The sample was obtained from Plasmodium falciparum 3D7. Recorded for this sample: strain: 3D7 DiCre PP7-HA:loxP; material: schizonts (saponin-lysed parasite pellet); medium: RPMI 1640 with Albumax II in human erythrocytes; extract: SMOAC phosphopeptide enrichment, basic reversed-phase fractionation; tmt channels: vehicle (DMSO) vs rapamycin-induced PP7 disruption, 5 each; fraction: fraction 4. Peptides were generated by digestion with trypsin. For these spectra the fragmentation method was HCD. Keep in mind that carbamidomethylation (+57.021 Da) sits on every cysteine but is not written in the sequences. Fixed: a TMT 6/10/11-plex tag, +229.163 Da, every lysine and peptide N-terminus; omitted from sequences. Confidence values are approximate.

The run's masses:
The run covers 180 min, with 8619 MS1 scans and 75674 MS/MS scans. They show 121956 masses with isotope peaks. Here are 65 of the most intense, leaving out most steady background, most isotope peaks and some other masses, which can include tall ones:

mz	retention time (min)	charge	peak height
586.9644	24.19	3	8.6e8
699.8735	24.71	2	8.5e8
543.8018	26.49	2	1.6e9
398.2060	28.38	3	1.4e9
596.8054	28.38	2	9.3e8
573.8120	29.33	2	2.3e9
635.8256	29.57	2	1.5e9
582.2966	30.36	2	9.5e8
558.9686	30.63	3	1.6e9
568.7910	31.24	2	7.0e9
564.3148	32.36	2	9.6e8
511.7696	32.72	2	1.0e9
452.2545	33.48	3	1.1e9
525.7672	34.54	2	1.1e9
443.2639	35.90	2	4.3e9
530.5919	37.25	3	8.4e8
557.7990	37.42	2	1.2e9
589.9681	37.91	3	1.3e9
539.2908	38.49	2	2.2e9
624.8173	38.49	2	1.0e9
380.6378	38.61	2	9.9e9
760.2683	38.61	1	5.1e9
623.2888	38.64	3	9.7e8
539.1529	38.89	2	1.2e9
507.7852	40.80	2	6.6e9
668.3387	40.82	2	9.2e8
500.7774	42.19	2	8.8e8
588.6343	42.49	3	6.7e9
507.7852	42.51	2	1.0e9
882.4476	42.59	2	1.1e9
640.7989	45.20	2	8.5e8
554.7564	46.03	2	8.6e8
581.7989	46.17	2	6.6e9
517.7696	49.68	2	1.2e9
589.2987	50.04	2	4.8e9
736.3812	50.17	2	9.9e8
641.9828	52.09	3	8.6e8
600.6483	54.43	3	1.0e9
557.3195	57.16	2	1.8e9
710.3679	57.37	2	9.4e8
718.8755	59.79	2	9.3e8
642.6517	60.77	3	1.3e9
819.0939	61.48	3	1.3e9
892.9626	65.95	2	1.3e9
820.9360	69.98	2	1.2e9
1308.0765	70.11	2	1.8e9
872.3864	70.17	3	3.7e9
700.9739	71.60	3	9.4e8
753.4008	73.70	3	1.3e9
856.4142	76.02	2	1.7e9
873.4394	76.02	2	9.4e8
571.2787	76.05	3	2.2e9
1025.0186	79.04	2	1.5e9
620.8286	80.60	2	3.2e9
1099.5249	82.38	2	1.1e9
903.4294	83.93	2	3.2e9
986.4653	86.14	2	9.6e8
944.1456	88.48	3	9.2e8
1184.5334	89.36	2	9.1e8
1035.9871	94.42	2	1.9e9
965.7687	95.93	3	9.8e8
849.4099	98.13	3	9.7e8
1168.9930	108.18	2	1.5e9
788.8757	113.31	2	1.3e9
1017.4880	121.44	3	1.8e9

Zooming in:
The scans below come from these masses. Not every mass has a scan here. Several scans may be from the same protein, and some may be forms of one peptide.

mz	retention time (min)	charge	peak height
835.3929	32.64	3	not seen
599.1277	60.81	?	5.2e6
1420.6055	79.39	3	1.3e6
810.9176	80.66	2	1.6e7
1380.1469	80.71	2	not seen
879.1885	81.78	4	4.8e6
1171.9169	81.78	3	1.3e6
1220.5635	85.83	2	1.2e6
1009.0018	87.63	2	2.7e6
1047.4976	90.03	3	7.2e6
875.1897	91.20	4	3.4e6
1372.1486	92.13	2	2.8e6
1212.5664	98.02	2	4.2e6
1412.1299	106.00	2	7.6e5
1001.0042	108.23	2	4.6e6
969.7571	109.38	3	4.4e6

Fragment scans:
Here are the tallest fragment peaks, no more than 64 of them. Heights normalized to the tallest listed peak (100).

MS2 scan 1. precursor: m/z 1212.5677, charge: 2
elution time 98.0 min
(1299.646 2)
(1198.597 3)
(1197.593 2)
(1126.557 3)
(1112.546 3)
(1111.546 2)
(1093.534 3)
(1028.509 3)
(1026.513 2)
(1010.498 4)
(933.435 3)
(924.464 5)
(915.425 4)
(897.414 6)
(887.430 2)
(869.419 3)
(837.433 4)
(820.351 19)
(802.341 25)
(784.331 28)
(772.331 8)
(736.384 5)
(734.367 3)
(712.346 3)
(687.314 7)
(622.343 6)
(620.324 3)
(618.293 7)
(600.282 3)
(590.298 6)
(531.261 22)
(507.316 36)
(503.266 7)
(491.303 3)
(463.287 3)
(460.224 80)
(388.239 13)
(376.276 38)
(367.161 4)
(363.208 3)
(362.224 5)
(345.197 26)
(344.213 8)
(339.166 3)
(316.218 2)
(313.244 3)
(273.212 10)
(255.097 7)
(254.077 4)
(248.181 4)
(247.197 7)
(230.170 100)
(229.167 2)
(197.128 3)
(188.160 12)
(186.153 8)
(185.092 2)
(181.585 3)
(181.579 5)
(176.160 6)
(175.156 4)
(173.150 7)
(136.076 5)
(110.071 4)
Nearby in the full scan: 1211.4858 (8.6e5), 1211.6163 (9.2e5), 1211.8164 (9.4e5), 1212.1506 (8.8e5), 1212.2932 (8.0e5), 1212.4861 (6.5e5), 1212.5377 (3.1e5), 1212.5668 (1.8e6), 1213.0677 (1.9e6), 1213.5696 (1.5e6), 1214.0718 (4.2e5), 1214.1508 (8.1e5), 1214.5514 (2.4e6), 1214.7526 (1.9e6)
Potential peptides:
* DDASSDILT(+79.97)ATTSTNDMK (highly likely, 90%)
* DDASS(+79.97)DILTATTSTNDMK (less likely, 5%)
Positional isomers that this scan does not fully resolve.
Annotation under the best match: 230.170: cleaved tag, 345.197: b1, 376.276: y1, 460.224: b2, 503.266: a3, 507.316: y2, 531.261: b3, 590.298: y9-H2O(2+), 600.282: b4-H2O, 618.293: b4, 622.343: y3, 687.314: b5-H2O, 736.384: y4, 802.341: b6-H2O, 820.351: b6, 837.433: y5, 915.425: b7-H2O, 924.464: y6, 933.435: b7, 1028.509: b8-H2O, 1126.557: y8, 1197.593: y9, 1198.597: y9 M+1

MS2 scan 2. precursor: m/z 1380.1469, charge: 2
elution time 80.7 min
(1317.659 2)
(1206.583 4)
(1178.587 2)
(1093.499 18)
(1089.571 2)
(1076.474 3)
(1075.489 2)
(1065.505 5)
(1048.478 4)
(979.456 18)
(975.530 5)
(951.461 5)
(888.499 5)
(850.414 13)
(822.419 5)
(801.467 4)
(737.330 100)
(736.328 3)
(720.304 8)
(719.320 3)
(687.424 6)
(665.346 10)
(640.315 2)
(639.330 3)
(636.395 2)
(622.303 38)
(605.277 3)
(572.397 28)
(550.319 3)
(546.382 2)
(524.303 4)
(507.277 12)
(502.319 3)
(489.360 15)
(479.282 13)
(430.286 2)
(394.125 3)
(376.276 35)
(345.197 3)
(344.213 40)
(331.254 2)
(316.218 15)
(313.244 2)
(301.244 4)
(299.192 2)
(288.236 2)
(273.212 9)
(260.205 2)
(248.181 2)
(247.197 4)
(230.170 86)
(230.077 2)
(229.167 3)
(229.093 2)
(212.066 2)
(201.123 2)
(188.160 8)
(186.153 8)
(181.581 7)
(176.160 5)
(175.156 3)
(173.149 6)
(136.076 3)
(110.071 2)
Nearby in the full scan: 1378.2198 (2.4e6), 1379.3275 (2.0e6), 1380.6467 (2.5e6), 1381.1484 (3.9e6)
Potential peptides:
* NYDDIENLGDNNNSSNDM(+15.99)LK (almost certain, 99%)
Annotation: 136.076: Y immonium, 229.093: NN internal, 230.077: DN internal, 230.170: cleaved tag, 316.218: a1, 344.213: b1, 376.276: y1, 394.125: YDD internal, 479.282: a2, 489.360: y2, 507.277: b2, 572.397: y3-CH4SO, 605.277: b3-NH3, 622.303: b3, 636.395: y3, 687.424: y4-CH4SO, 719.320: b4-H2O, 720.304: b4-NH3, 737.330: b4, 801.467: y5-CH4SO, 822.419: a5, 850.414: b5, 888.499: y6-CH4SO, 951.461: a6, 975.530: y7-CH4SO, 979.456: b6, 1065.505: a7, 1075.489: b7-H2O, 1076.474: b7-NH3, 1089.571: y8-CH4SO, 1093.499: b7, 1178.587: a8, 1206.583: b8, 1317.659: y10-CH4SO

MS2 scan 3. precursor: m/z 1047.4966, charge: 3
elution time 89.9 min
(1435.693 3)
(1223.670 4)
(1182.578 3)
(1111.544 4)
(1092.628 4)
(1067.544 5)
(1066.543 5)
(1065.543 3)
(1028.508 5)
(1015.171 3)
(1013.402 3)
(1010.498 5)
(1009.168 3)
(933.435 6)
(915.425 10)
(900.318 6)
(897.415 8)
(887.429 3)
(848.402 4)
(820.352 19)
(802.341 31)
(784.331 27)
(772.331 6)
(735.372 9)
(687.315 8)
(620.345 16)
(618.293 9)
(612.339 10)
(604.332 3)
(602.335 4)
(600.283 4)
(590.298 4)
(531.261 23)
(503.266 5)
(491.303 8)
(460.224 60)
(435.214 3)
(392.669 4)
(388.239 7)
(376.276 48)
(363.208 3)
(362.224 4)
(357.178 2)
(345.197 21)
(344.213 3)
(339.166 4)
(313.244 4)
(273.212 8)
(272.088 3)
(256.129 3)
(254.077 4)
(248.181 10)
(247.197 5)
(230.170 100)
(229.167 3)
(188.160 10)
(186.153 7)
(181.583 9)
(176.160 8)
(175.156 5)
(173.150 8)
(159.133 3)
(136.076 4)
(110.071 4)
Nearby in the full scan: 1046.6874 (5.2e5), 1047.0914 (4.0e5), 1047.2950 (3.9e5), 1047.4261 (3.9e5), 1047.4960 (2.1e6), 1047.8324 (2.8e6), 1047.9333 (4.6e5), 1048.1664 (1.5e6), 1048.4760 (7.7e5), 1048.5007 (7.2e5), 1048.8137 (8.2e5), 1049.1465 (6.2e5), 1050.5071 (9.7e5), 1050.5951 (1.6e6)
Against scan 1, the neutral mass is about 716.35 Da heavier. Recurring here: scan 1's b1, b2, b3, b4 and y1. Shifted by that mass: that scan's y2 to 1223.670 (y6 here).
Potential peptides:
* DDASS(+79.97)DILTATTSTNDMKDEDK (highly likely, 85%)
Annotation: 230.170: cleaved tag, 345.197: b1, 376.276: y1, 460.224: b2, 491.303: y2, 503.266: a3, 531.261: b3, 590.298: a4, 600.283: b4-H2O, 602.335: y3-H2O, 604.332: DMK internal, 612.339: y6(2+), 618.293: b4, 620.345: y3, 687.315: b5-H3PO4, 735.372: y4, 802.341: b6-H3PO4, 900.318: b6, 915.425: b7-H3PO4, 1013.402: b7, 1028.508: b8-H3PO4, 1092.628: y5, 1223.670: y6

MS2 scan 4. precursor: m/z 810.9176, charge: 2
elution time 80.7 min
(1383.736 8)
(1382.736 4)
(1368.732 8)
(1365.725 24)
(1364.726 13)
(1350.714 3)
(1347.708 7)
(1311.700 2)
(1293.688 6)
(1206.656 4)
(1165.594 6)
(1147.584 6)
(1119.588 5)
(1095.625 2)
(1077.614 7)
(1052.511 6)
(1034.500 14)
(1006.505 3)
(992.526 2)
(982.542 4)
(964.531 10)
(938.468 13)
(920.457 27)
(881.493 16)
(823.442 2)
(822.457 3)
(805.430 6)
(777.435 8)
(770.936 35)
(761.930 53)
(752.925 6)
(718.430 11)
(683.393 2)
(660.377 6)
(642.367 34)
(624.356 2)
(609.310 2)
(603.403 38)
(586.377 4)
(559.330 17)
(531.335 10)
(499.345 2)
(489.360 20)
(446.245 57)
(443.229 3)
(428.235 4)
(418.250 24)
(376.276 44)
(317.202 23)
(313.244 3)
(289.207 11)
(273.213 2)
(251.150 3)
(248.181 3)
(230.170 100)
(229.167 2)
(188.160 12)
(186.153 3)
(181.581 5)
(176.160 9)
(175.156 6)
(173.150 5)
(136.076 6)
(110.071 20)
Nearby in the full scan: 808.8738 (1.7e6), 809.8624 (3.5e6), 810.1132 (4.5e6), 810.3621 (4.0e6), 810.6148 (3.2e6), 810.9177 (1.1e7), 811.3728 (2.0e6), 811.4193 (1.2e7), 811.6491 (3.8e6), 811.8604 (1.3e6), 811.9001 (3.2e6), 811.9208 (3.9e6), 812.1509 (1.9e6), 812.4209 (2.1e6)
Potential peptides:
* SELT(+79.97)YDNLK (almost certain, 99%)
Annotation: 136.076: Y immonium, 230.170: cleaved tag, 289.207: a1, 317.202: b1, 376.276: y1, 418.250: a2, 428.235: b2-H2O, 446.245: b2, 489.360: y2, 531.335: a3, 559.330: b3, 586.377: y3-NH3, 603.403: y3, 642.367: b4-H3PO4, 718.430: y4, 761.930: parent-H3PO4(2+), 805.430: b5-H3PO4, 881.493: y5, 920.457: b6-H3PO4, 964.531: y6-H3PO4, 1034.500: b7-H3PO4, 1077.614: y7-H3PO4, 1147.584: b8-H3PO4, 1206.656: y8-H3PO4

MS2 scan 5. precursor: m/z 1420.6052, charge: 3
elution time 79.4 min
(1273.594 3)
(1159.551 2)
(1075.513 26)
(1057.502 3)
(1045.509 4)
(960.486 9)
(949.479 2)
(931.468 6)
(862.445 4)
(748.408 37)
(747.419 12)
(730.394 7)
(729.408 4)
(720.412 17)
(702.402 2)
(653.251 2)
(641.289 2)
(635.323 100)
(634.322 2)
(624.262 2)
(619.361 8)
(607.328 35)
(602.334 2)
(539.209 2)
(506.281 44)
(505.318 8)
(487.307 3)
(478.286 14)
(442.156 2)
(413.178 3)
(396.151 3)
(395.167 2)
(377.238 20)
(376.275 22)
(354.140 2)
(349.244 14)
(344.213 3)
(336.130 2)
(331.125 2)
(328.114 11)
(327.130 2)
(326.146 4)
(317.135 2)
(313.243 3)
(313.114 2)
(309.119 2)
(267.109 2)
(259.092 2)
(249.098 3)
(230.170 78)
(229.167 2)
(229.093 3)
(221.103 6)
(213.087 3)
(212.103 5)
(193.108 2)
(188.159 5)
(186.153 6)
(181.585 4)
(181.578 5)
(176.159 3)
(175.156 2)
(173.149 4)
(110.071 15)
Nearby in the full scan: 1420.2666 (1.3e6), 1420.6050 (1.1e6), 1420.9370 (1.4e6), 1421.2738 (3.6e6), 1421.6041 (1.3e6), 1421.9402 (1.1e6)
Potential peptides:
* FEEIPDDPNNSLDNTENSEHM(+15.99)NTNNNS(+79.97)DQNEK (highly likely, 85%)
Annotation: 110.071: H immonium, 212.103: PN internal, 213.087: PD internal, 229.093: NN internal, 230.170: cleaved tag, 249.098: EH-H2O internal, 259.092: EE internal, 267.109: EH internal, 313.114: DNT-H2O internal, 326.146: PNN internal, 327.130: DPN internal, 328.114: PDD internal, 331.125: DNT internal, 336.130: SEH-H2O internal, 349.244: a1, 354.140: SEH internal, 376.275: y1, 377.238: b1, 413.178: PNNS internal, 442.156: DDPN internal, 478.286: a2, 487.307: y2-H2O, 505.318: y2, 506.281: b2, 539.209: PDDPN internal, 602.334: y3-NH3, 607.328: a3, 619.361: y3, 635.323: b3, 641.289: PNNSLD internal, 653.251: PDDPNN internal, 720.412: a4, 729.408: y4-H2O, 730.394: b4-H2O, 747.419: y4, 748.408: b4, 862.445: y5, 931.468: y6-H3PO4, 960.486: b6, 1045.509: y7-H3PO4, 1057.502: b7-H2O, 1075.513: b7, 1159.551: y8-H3PO4, 1273.594: y9-H3PO4

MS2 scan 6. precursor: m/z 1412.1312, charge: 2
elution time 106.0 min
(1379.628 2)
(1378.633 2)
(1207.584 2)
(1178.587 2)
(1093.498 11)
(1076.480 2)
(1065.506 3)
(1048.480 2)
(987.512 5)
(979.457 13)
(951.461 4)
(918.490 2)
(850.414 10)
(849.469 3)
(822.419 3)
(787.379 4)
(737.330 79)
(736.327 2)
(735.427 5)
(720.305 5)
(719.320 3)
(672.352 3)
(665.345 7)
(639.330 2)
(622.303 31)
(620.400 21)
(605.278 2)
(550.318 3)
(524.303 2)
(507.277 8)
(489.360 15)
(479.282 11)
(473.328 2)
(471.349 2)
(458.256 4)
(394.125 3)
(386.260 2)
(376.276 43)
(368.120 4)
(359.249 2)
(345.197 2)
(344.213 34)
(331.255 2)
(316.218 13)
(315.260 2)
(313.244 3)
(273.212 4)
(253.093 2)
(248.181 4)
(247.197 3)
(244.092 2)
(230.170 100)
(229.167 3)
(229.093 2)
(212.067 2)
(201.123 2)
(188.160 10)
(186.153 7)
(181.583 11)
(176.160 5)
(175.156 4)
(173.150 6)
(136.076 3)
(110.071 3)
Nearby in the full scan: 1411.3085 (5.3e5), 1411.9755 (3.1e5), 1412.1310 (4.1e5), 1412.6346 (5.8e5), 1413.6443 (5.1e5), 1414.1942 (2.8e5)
Against scan 2, this peptide measures about 63.97 Da heavier. The peaks in common include scan 2's b2, b3, b4, b5, b6, b7, y1 and y2.
Potential peptides:
* NYDDIENLGDNNNSS(+79.97)NDMLK (more likely than not, 75%)
* NYDDIENLGDNNNS(+79.97)SNDMLK (less likely, 20%)
Positional isomers that this scan does not fully resolve.
Annotation under the best match: 136.076: Y immonium, 229.093: NN internal, 230.170: cleaved tag, 244.092: EN internal, 316.218: a1, 344.213: b1, 359.249: y1-NH3, 376.276: y1, 394.125: YDD internal, 471.349: y2-H2O, 479.282: a2, 489.360: y2, 507.277: b2, 605.278: b3-NH3, 620.400: y3, 622.303: b3, 719.320: b4-H2O, 720.305: b4-NH3, 735.427: y4, 737.330: b4, 822.419: a5, 849.469: y5, 850.414: b5, 918.490: y6-H3PO4, 951.461: a6, 979.457: b6, 1065.506: a7, 1076.480: b7-NH3, 1093.498: b7, 1378.633: b10, 1379.628: b10 M+1

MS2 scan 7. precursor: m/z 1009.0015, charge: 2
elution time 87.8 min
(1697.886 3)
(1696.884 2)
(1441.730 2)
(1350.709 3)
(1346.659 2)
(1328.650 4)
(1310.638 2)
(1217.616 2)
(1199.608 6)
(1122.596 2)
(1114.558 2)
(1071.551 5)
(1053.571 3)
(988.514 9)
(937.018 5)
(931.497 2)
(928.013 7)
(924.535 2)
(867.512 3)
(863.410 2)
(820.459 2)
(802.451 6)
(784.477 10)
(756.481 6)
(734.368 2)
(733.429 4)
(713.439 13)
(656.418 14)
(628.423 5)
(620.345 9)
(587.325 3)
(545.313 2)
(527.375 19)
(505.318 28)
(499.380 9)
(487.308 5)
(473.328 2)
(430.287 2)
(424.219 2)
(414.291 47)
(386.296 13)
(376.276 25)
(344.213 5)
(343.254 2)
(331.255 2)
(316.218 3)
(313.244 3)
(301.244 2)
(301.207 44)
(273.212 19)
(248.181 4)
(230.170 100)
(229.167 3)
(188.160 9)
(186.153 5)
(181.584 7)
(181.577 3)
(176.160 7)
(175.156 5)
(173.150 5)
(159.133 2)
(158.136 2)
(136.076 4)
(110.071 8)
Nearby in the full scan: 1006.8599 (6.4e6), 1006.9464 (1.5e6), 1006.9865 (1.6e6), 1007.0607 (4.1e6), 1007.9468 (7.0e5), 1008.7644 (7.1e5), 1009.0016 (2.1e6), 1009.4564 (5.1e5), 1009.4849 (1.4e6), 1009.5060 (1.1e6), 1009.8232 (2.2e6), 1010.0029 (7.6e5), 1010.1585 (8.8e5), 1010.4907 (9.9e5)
Potential peptides:
* ALIEGAM(+15.99)GES(+79.97)IDEK (almost certain, 99%)
Annotation: 230.170: cleaved tag, 273.212: a1, 301.207: b1, 376.276: y1, 386.296: a2, 414.291: b2, 487.308: y2-H2O, 499.380: a3, 505.318: y2, 527.375: b3, 620.345: y3, 628.423: a4, 656.418: b4, 713.439: b5, 733.429: y4, 756.481: a6, 784.477: b6, 802.451: y5-H3PO4, 867.512: b7-CH4SO, 924.535: b8-CH4SO, 1053.571: b9-CH4SO

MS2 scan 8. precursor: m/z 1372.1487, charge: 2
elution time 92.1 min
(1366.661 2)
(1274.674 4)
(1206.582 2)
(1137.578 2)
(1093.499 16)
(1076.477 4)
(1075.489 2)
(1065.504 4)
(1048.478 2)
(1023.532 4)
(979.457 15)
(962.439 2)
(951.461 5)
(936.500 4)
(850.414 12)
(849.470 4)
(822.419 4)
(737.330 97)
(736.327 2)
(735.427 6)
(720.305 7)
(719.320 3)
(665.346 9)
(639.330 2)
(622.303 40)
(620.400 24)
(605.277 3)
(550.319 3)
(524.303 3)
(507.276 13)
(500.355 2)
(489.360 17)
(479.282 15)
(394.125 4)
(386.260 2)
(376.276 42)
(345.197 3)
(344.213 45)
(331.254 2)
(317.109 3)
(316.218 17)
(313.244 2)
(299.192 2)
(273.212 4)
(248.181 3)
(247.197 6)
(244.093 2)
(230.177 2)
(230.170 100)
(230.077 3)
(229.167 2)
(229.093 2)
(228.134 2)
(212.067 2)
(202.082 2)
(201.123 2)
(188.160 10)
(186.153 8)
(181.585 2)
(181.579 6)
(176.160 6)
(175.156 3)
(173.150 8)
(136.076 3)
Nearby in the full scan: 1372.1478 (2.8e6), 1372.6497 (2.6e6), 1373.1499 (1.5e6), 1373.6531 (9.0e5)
Compared with scan 2, the neutral mass is about 16.00 Da lighter. Recurring here: that scan's b3, b4, b5, b6, b7, b8, y1 and y2. Shifted by that mass: that scan's y3 to 620.400.
Potential peptides:
* NYDDIENLGDNNNSSNDMLK (almost certain, 99%)
Annotation: 136.076: Y immonium, 202.082: NS internal, 228.134: NL internal, 229.093: NN internal, 230.077: DN internal, 230.170: cleaved tag, 244.093: EN internal, 316.218: a1, 317.109: SND internal, 344.213: b1, 376.276: y1, 394.125: YDD internal, 479.282: a2, 489.360: y2, 507.276: b2, 605.277: b3-NH3, 620.400: y3, 622.303: b3, 719.320: b4-H2O, 720.305: b4-NH3, 735.427: y4, 737.330: b4, 822.419: a5, 849.470: y5, 850.414: b5, 936.500: y6, 951.461: a6, 962.439: b6-NH3, 979.457: b6, 1023.532: y7, 1065.504: a7, 1075.489: b7-H2O, 1076.477: b7-NH3, 1093.499: b7, 1137.578: y8, 1206.582: b8

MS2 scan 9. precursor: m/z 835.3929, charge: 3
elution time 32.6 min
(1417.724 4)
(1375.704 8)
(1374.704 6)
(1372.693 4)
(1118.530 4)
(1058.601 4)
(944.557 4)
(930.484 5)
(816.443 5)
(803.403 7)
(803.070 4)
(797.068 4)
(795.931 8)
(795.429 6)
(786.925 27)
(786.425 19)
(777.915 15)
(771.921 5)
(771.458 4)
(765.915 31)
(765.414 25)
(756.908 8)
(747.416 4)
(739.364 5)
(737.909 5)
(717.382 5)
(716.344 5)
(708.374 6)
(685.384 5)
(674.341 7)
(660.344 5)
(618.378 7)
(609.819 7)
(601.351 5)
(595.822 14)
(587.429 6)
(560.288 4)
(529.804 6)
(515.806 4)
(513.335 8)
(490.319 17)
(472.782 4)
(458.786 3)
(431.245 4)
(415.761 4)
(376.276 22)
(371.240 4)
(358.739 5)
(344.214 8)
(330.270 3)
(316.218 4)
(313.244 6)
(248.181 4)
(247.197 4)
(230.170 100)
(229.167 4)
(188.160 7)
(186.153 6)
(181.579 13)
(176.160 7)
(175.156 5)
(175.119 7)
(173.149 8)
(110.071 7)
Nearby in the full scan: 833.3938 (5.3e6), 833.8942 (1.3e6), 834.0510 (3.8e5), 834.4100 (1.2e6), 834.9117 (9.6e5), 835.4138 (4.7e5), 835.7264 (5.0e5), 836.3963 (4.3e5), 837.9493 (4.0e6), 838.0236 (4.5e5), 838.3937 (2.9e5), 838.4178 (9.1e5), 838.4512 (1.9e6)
Potential peptides:
* KENNNCEENS(+79.97)EQNK (almost certain, 99%)
Annotation: 230.170: cleaved tag, 358.739: b2(2+), 376.276: y1, 415.761: b3(2+), 472.782: b4(2+), 490.319: y2, 529.804: b5(2+), 587.429: b1, 601.351: y3-NH3, 609.819: b6(2+), 618.378: y3, 674.341: b7(2+), 747.416: y4, 816.443: y5-H3PO4, 930.484: y6-H3PO4, 944.557: b4, 1058.601: b5

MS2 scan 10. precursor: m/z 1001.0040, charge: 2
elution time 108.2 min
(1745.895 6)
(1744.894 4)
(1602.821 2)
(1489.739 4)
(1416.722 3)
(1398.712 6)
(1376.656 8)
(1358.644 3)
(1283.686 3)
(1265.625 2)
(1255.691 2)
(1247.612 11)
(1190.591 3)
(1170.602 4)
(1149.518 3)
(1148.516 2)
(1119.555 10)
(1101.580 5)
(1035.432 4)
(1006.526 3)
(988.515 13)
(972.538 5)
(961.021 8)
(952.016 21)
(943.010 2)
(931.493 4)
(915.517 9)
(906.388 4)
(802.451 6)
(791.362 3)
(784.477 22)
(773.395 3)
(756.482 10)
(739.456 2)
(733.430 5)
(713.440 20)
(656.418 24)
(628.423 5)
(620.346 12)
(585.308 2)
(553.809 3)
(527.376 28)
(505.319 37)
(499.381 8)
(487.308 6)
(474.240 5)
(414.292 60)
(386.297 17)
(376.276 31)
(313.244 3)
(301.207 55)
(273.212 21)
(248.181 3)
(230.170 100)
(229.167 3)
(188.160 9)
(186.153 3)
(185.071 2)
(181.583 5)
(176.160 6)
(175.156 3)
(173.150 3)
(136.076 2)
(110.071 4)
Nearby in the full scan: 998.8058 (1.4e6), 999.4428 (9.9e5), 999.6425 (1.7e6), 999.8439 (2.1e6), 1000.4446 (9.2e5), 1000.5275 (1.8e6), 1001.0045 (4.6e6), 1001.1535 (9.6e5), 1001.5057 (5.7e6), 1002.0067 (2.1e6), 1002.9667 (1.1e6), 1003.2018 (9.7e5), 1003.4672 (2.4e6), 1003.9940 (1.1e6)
Compared with scan 7, this peptide measures about 15.99 Da lighter. The peaks in common include scan 7's b3, b4, b5, b6, y1, y2, y3 and y4.
Potential peptides:
* ALIEGAMGES(+79.97)IDEK (almost certain, 99%)
Annotation: 230.170: cleaved tag, 273.212: a1, 301.207: b1, 376.276: y1, 386.297: a2, 414.292: b2, 487.308: y2-H2O, 499.381: a3, 505.319: y2, 527.376: b3, 620.346: y3, 628.423: a4, 656.418: b4, 713.440: b5, 733.430: y4, 756.482: a6, 784.477: b6, 802.451: y5-H3PO4, 915.517: b7, 931.493: y6-H3PO4, 952.016: parent-H3PO4(2+), 972.538: b8, 988.515: y7-H3PO4, 1101.580: b9, 1119.555: y8-H3PO4, 1170.602: b10-H3PO4, 1190.591: y9-H3PO4, 1247.612: y10-H3PO4, 1283.686: b11-H3PO4, 1376.656: y11-H3PO4, 1398.712: b12-H3PO4, 1489.739: y12-H3PO4, 1602.821: y13-H3PO4

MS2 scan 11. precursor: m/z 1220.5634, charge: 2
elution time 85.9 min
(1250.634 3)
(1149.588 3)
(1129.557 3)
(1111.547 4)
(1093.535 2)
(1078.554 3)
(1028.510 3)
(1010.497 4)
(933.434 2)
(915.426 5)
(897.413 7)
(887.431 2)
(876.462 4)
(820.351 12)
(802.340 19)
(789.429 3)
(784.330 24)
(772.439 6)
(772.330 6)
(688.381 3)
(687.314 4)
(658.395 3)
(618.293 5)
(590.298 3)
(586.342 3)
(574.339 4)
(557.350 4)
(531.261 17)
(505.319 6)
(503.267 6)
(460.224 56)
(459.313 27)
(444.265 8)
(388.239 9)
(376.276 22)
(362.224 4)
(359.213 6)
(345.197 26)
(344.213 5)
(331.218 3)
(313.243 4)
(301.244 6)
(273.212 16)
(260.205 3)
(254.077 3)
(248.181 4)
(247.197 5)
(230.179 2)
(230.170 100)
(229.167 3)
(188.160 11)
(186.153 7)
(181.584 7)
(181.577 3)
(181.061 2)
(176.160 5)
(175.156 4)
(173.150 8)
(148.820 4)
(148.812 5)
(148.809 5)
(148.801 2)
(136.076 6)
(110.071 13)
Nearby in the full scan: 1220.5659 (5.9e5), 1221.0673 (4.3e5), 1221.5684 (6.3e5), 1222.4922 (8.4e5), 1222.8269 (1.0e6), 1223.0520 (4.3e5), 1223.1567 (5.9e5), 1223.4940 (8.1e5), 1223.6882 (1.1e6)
Potential peptides:
* DDASSDILT(+79.97)ATTSTNDM(+15.99)K (less likely, 30%)
* DDASSDILTATTS(+79.97)TNDM(+15.99)K (less likely, 15%)
* DDASSDILTATTST(+79.97)NDM(+15.99)K (less likely, 15%)
* DDASSDILTAT(+79.97)TSTNDM(+15.99)K (less likely, 10%)
Positional isomers that this scan does not fully resolve.
Annotation under the best match: 230.170: cleaved tag, 345.197: b1, 376.276: y1, 459.313: y2-CH4SO, 460.224: b2, 503.267: a3, 531.261: b3, 574.339: y3-CH4SO, 590.298: a4, 618.293: b4, 687.314: b5-H2O, 688.381: y4-CH4SO, 789.429: y5-CH4SO, 802.340: b6-H2O, 820.351: b6, 876.462: y6-CH4SO, 915.426: b7-H2O, 933.434: b7, 1028.510: b8-H2O, 1078.554: y8-CH4SO, 1129.557: b9-H3PO4, 1149.588: y9-CH4SO

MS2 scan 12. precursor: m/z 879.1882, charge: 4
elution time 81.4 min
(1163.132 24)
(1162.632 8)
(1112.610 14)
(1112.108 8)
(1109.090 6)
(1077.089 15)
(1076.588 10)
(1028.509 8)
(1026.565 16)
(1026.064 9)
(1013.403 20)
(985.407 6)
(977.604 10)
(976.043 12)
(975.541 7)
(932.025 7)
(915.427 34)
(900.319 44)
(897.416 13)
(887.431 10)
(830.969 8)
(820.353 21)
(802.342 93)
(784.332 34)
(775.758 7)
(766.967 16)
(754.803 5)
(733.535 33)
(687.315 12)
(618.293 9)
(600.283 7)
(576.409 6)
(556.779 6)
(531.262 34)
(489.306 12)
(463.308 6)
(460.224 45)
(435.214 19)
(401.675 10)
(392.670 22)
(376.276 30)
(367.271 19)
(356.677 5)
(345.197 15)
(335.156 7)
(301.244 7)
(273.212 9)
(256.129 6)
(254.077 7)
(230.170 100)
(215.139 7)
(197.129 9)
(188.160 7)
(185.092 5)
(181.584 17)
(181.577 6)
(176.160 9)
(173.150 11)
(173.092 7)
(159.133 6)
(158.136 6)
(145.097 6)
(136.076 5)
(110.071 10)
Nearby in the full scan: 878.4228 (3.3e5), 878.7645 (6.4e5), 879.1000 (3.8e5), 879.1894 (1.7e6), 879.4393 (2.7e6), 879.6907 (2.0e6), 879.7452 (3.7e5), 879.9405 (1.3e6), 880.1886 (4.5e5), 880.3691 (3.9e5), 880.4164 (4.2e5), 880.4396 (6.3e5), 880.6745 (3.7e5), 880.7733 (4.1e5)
Against scan 3, the neutral mass is about 373.26 Da heavier. Shared peaks include scan 3's b1, b2, b3, b4, b6, b7 and y1.
Potential peptides:
* DDASS(+79.97)DILTATTSTNDM(+15.99)KDEDKK (highly likely, 90%)
* DDAS(+79.97)SDILTATTSTNDM(+15.99)KDEDKK (less likely, 10%)
Positional isomers that this scan does not fully resolve.
Annotation under the best match: 145.097: TA-CO internal, 173.092: TA internal, 197.129: LT-H2O internal, 215.139: LT internal, 230.170: cleaved tag, 345.197: b1, 367.271: y2(2+), 376.276: y1, 460.224: b2, 489.306: y4(2+), 531.262: b3, 600.283: b4-H2O, 618.293: b4, 687.315: b5-H3PO4, 733.535: y2, 802.342: b6-H3PO4, 900.319: b6, 915.427: b7-H3PO4, 977.604: y4, 985.407: a7, 1013.403: b7, 1028.509: b8-H3PO4

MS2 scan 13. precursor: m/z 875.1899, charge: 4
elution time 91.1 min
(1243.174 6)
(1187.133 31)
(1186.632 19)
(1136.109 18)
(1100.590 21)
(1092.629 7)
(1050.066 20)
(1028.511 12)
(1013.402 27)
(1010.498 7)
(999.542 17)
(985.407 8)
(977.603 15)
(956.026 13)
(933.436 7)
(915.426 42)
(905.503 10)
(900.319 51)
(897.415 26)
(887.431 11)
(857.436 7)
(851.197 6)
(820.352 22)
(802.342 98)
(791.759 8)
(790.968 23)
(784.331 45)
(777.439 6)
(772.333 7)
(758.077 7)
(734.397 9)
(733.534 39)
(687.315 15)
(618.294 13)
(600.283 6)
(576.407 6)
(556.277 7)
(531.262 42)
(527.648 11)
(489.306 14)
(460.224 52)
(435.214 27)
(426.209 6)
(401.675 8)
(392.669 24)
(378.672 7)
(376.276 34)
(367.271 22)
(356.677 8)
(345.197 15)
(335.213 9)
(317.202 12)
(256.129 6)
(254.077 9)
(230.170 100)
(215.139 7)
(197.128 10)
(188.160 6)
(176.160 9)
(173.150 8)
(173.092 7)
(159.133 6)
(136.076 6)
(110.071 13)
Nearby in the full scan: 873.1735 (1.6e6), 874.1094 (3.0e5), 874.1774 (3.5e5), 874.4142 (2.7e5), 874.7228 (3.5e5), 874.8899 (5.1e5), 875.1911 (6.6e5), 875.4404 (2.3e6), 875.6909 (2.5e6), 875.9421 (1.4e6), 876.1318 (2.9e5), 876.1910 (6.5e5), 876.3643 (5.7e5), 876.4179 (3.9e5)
Against scan 12, the neutral mass is about 15.99 Da lighter. Shared peaks include scan 12's b4, b6, b7, y1, y2, y2(2+), y4 and y4(2+).
Potential peptides:
* DDASS(+79.97)DILTATTSTNDMKDEDKK (highly likely, 95%)
Annotation: 173.092: TA internal, 197.128: LT-H2O internal, 215.139: LT internal, 230.170: cleaved tag, 317.202: a1, 345.197: b1, 367.271: y2(2+), 376.276: y1, 460.224: b2, 489.306: y4(2+), 527.648: y7(3+), 531.262: b3, 600.283: b4-H2O, 618.294: b4, 687.315: b5-H3PO4, 733.534: y2, 790.968: y7(2+), 802.342: b6-H3PO4, 900.319: b6, 905.503: y9(2+), 915.426: b7-H3PO4, 956.026: y10(2+), 977.603: y4, 985.407: a7, 999.542: y11(2+), 1013.402: b7, 1028.511: b8-H3PO4, 1050.066: y12(2+), 1092.629: y5, 1100.590: y13(2+), 1136.109: y14(2+), 1186.632: y15(2+), 1187.133: y15(2+) M+1, 1243.174: y16(2+)

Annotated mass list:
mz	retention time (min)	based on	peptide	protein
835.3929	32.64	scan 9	KENNNCEENS(+79.97)EQNK	protein-serine/threonine phosphatase (Q8IHY0)
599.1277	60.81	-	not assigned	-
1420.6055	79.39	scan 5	FEEIPDDPNNSLDNTENSEHM(+15.99)NTNNNS(+79.97)DQNEK	protein-serine/threonine phosphatase (Q8IHY0)
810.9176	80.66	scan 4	SELT(+79.97)YDNLK	protein-serine/threonine phosphatase (Q8IHY0)
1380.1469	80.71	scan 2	NYDDIENLGDNNNSSNDM(+15.99)LK	protein-serine/threonine phosphatase (Q8IHY0)
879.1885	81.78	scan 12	DDASS(+79.97)DILTATTSTNDM(+15.99)KDEDKK (site uncertain)	protein-serine/threonine phosphatase (Q8IHY0)
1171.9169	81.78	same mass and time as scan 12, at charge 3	DDASS(+79.97)DILTATTSTNDM(+15.99)KDEDKK (site uncertain)	protein-serine/threonine phosphatase (Q8IHY0)
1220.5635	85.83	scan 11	DDASSDILT(+79.97)ATTSTNDM(+15.99)K (only a guess)	protein-serine/threonine phosphatase (Q8IHY0), if the peptide is right
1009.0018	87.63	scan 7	ALIEGAM(+15.99)GES(+79.97)IDEK	protein-serine/threonine phosphatase (Q8IHY0)
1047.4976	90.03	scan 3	DDASS(+79.97)DILTATTSTNDMKDEDK	protein-serine/threonine phosphatase (Q8IHY0)
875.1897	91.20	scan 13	DDASS(+79.97)DILTATTSTNDMKDEDKK	protein-serine/threonine phosphatase (Q8IHY0)
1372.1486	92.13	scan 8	NYDDIENLGDNNNSSNDMLK	protein-serine/threonine phosphatase (Q8IHY0)
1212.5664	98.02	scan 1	DDASSDILT(+79.97)ATTSTNDMK (site uncertain)	protein-serine/threonine phosphatase (Q8IHY0)
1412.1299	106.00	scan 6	NYDDIENLGDNNNSS(+79.97)NDMLK (site uncertain)	protein-serine/threonine phosphatase (Q8IHY0)
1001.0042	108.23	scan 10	ALIEGAMGES(+79.97)IDEK	protein-serine/threonine phosphatase (Q8IHY0)
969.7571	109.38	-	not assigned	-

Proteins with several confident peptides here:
- Scans 1, 2, 3, 4, 5, 6, 7, 8, 9, 10, 12 and 13: 8 peptides of protein-serine/threonine phosphatase (PF3D7_1138500, Q8IHY0). These scans cover residues 270-289, 291-313, 326-339, 350-363, 476-484 and 763-794 of its 924 residues. Scan 11 may belong here too.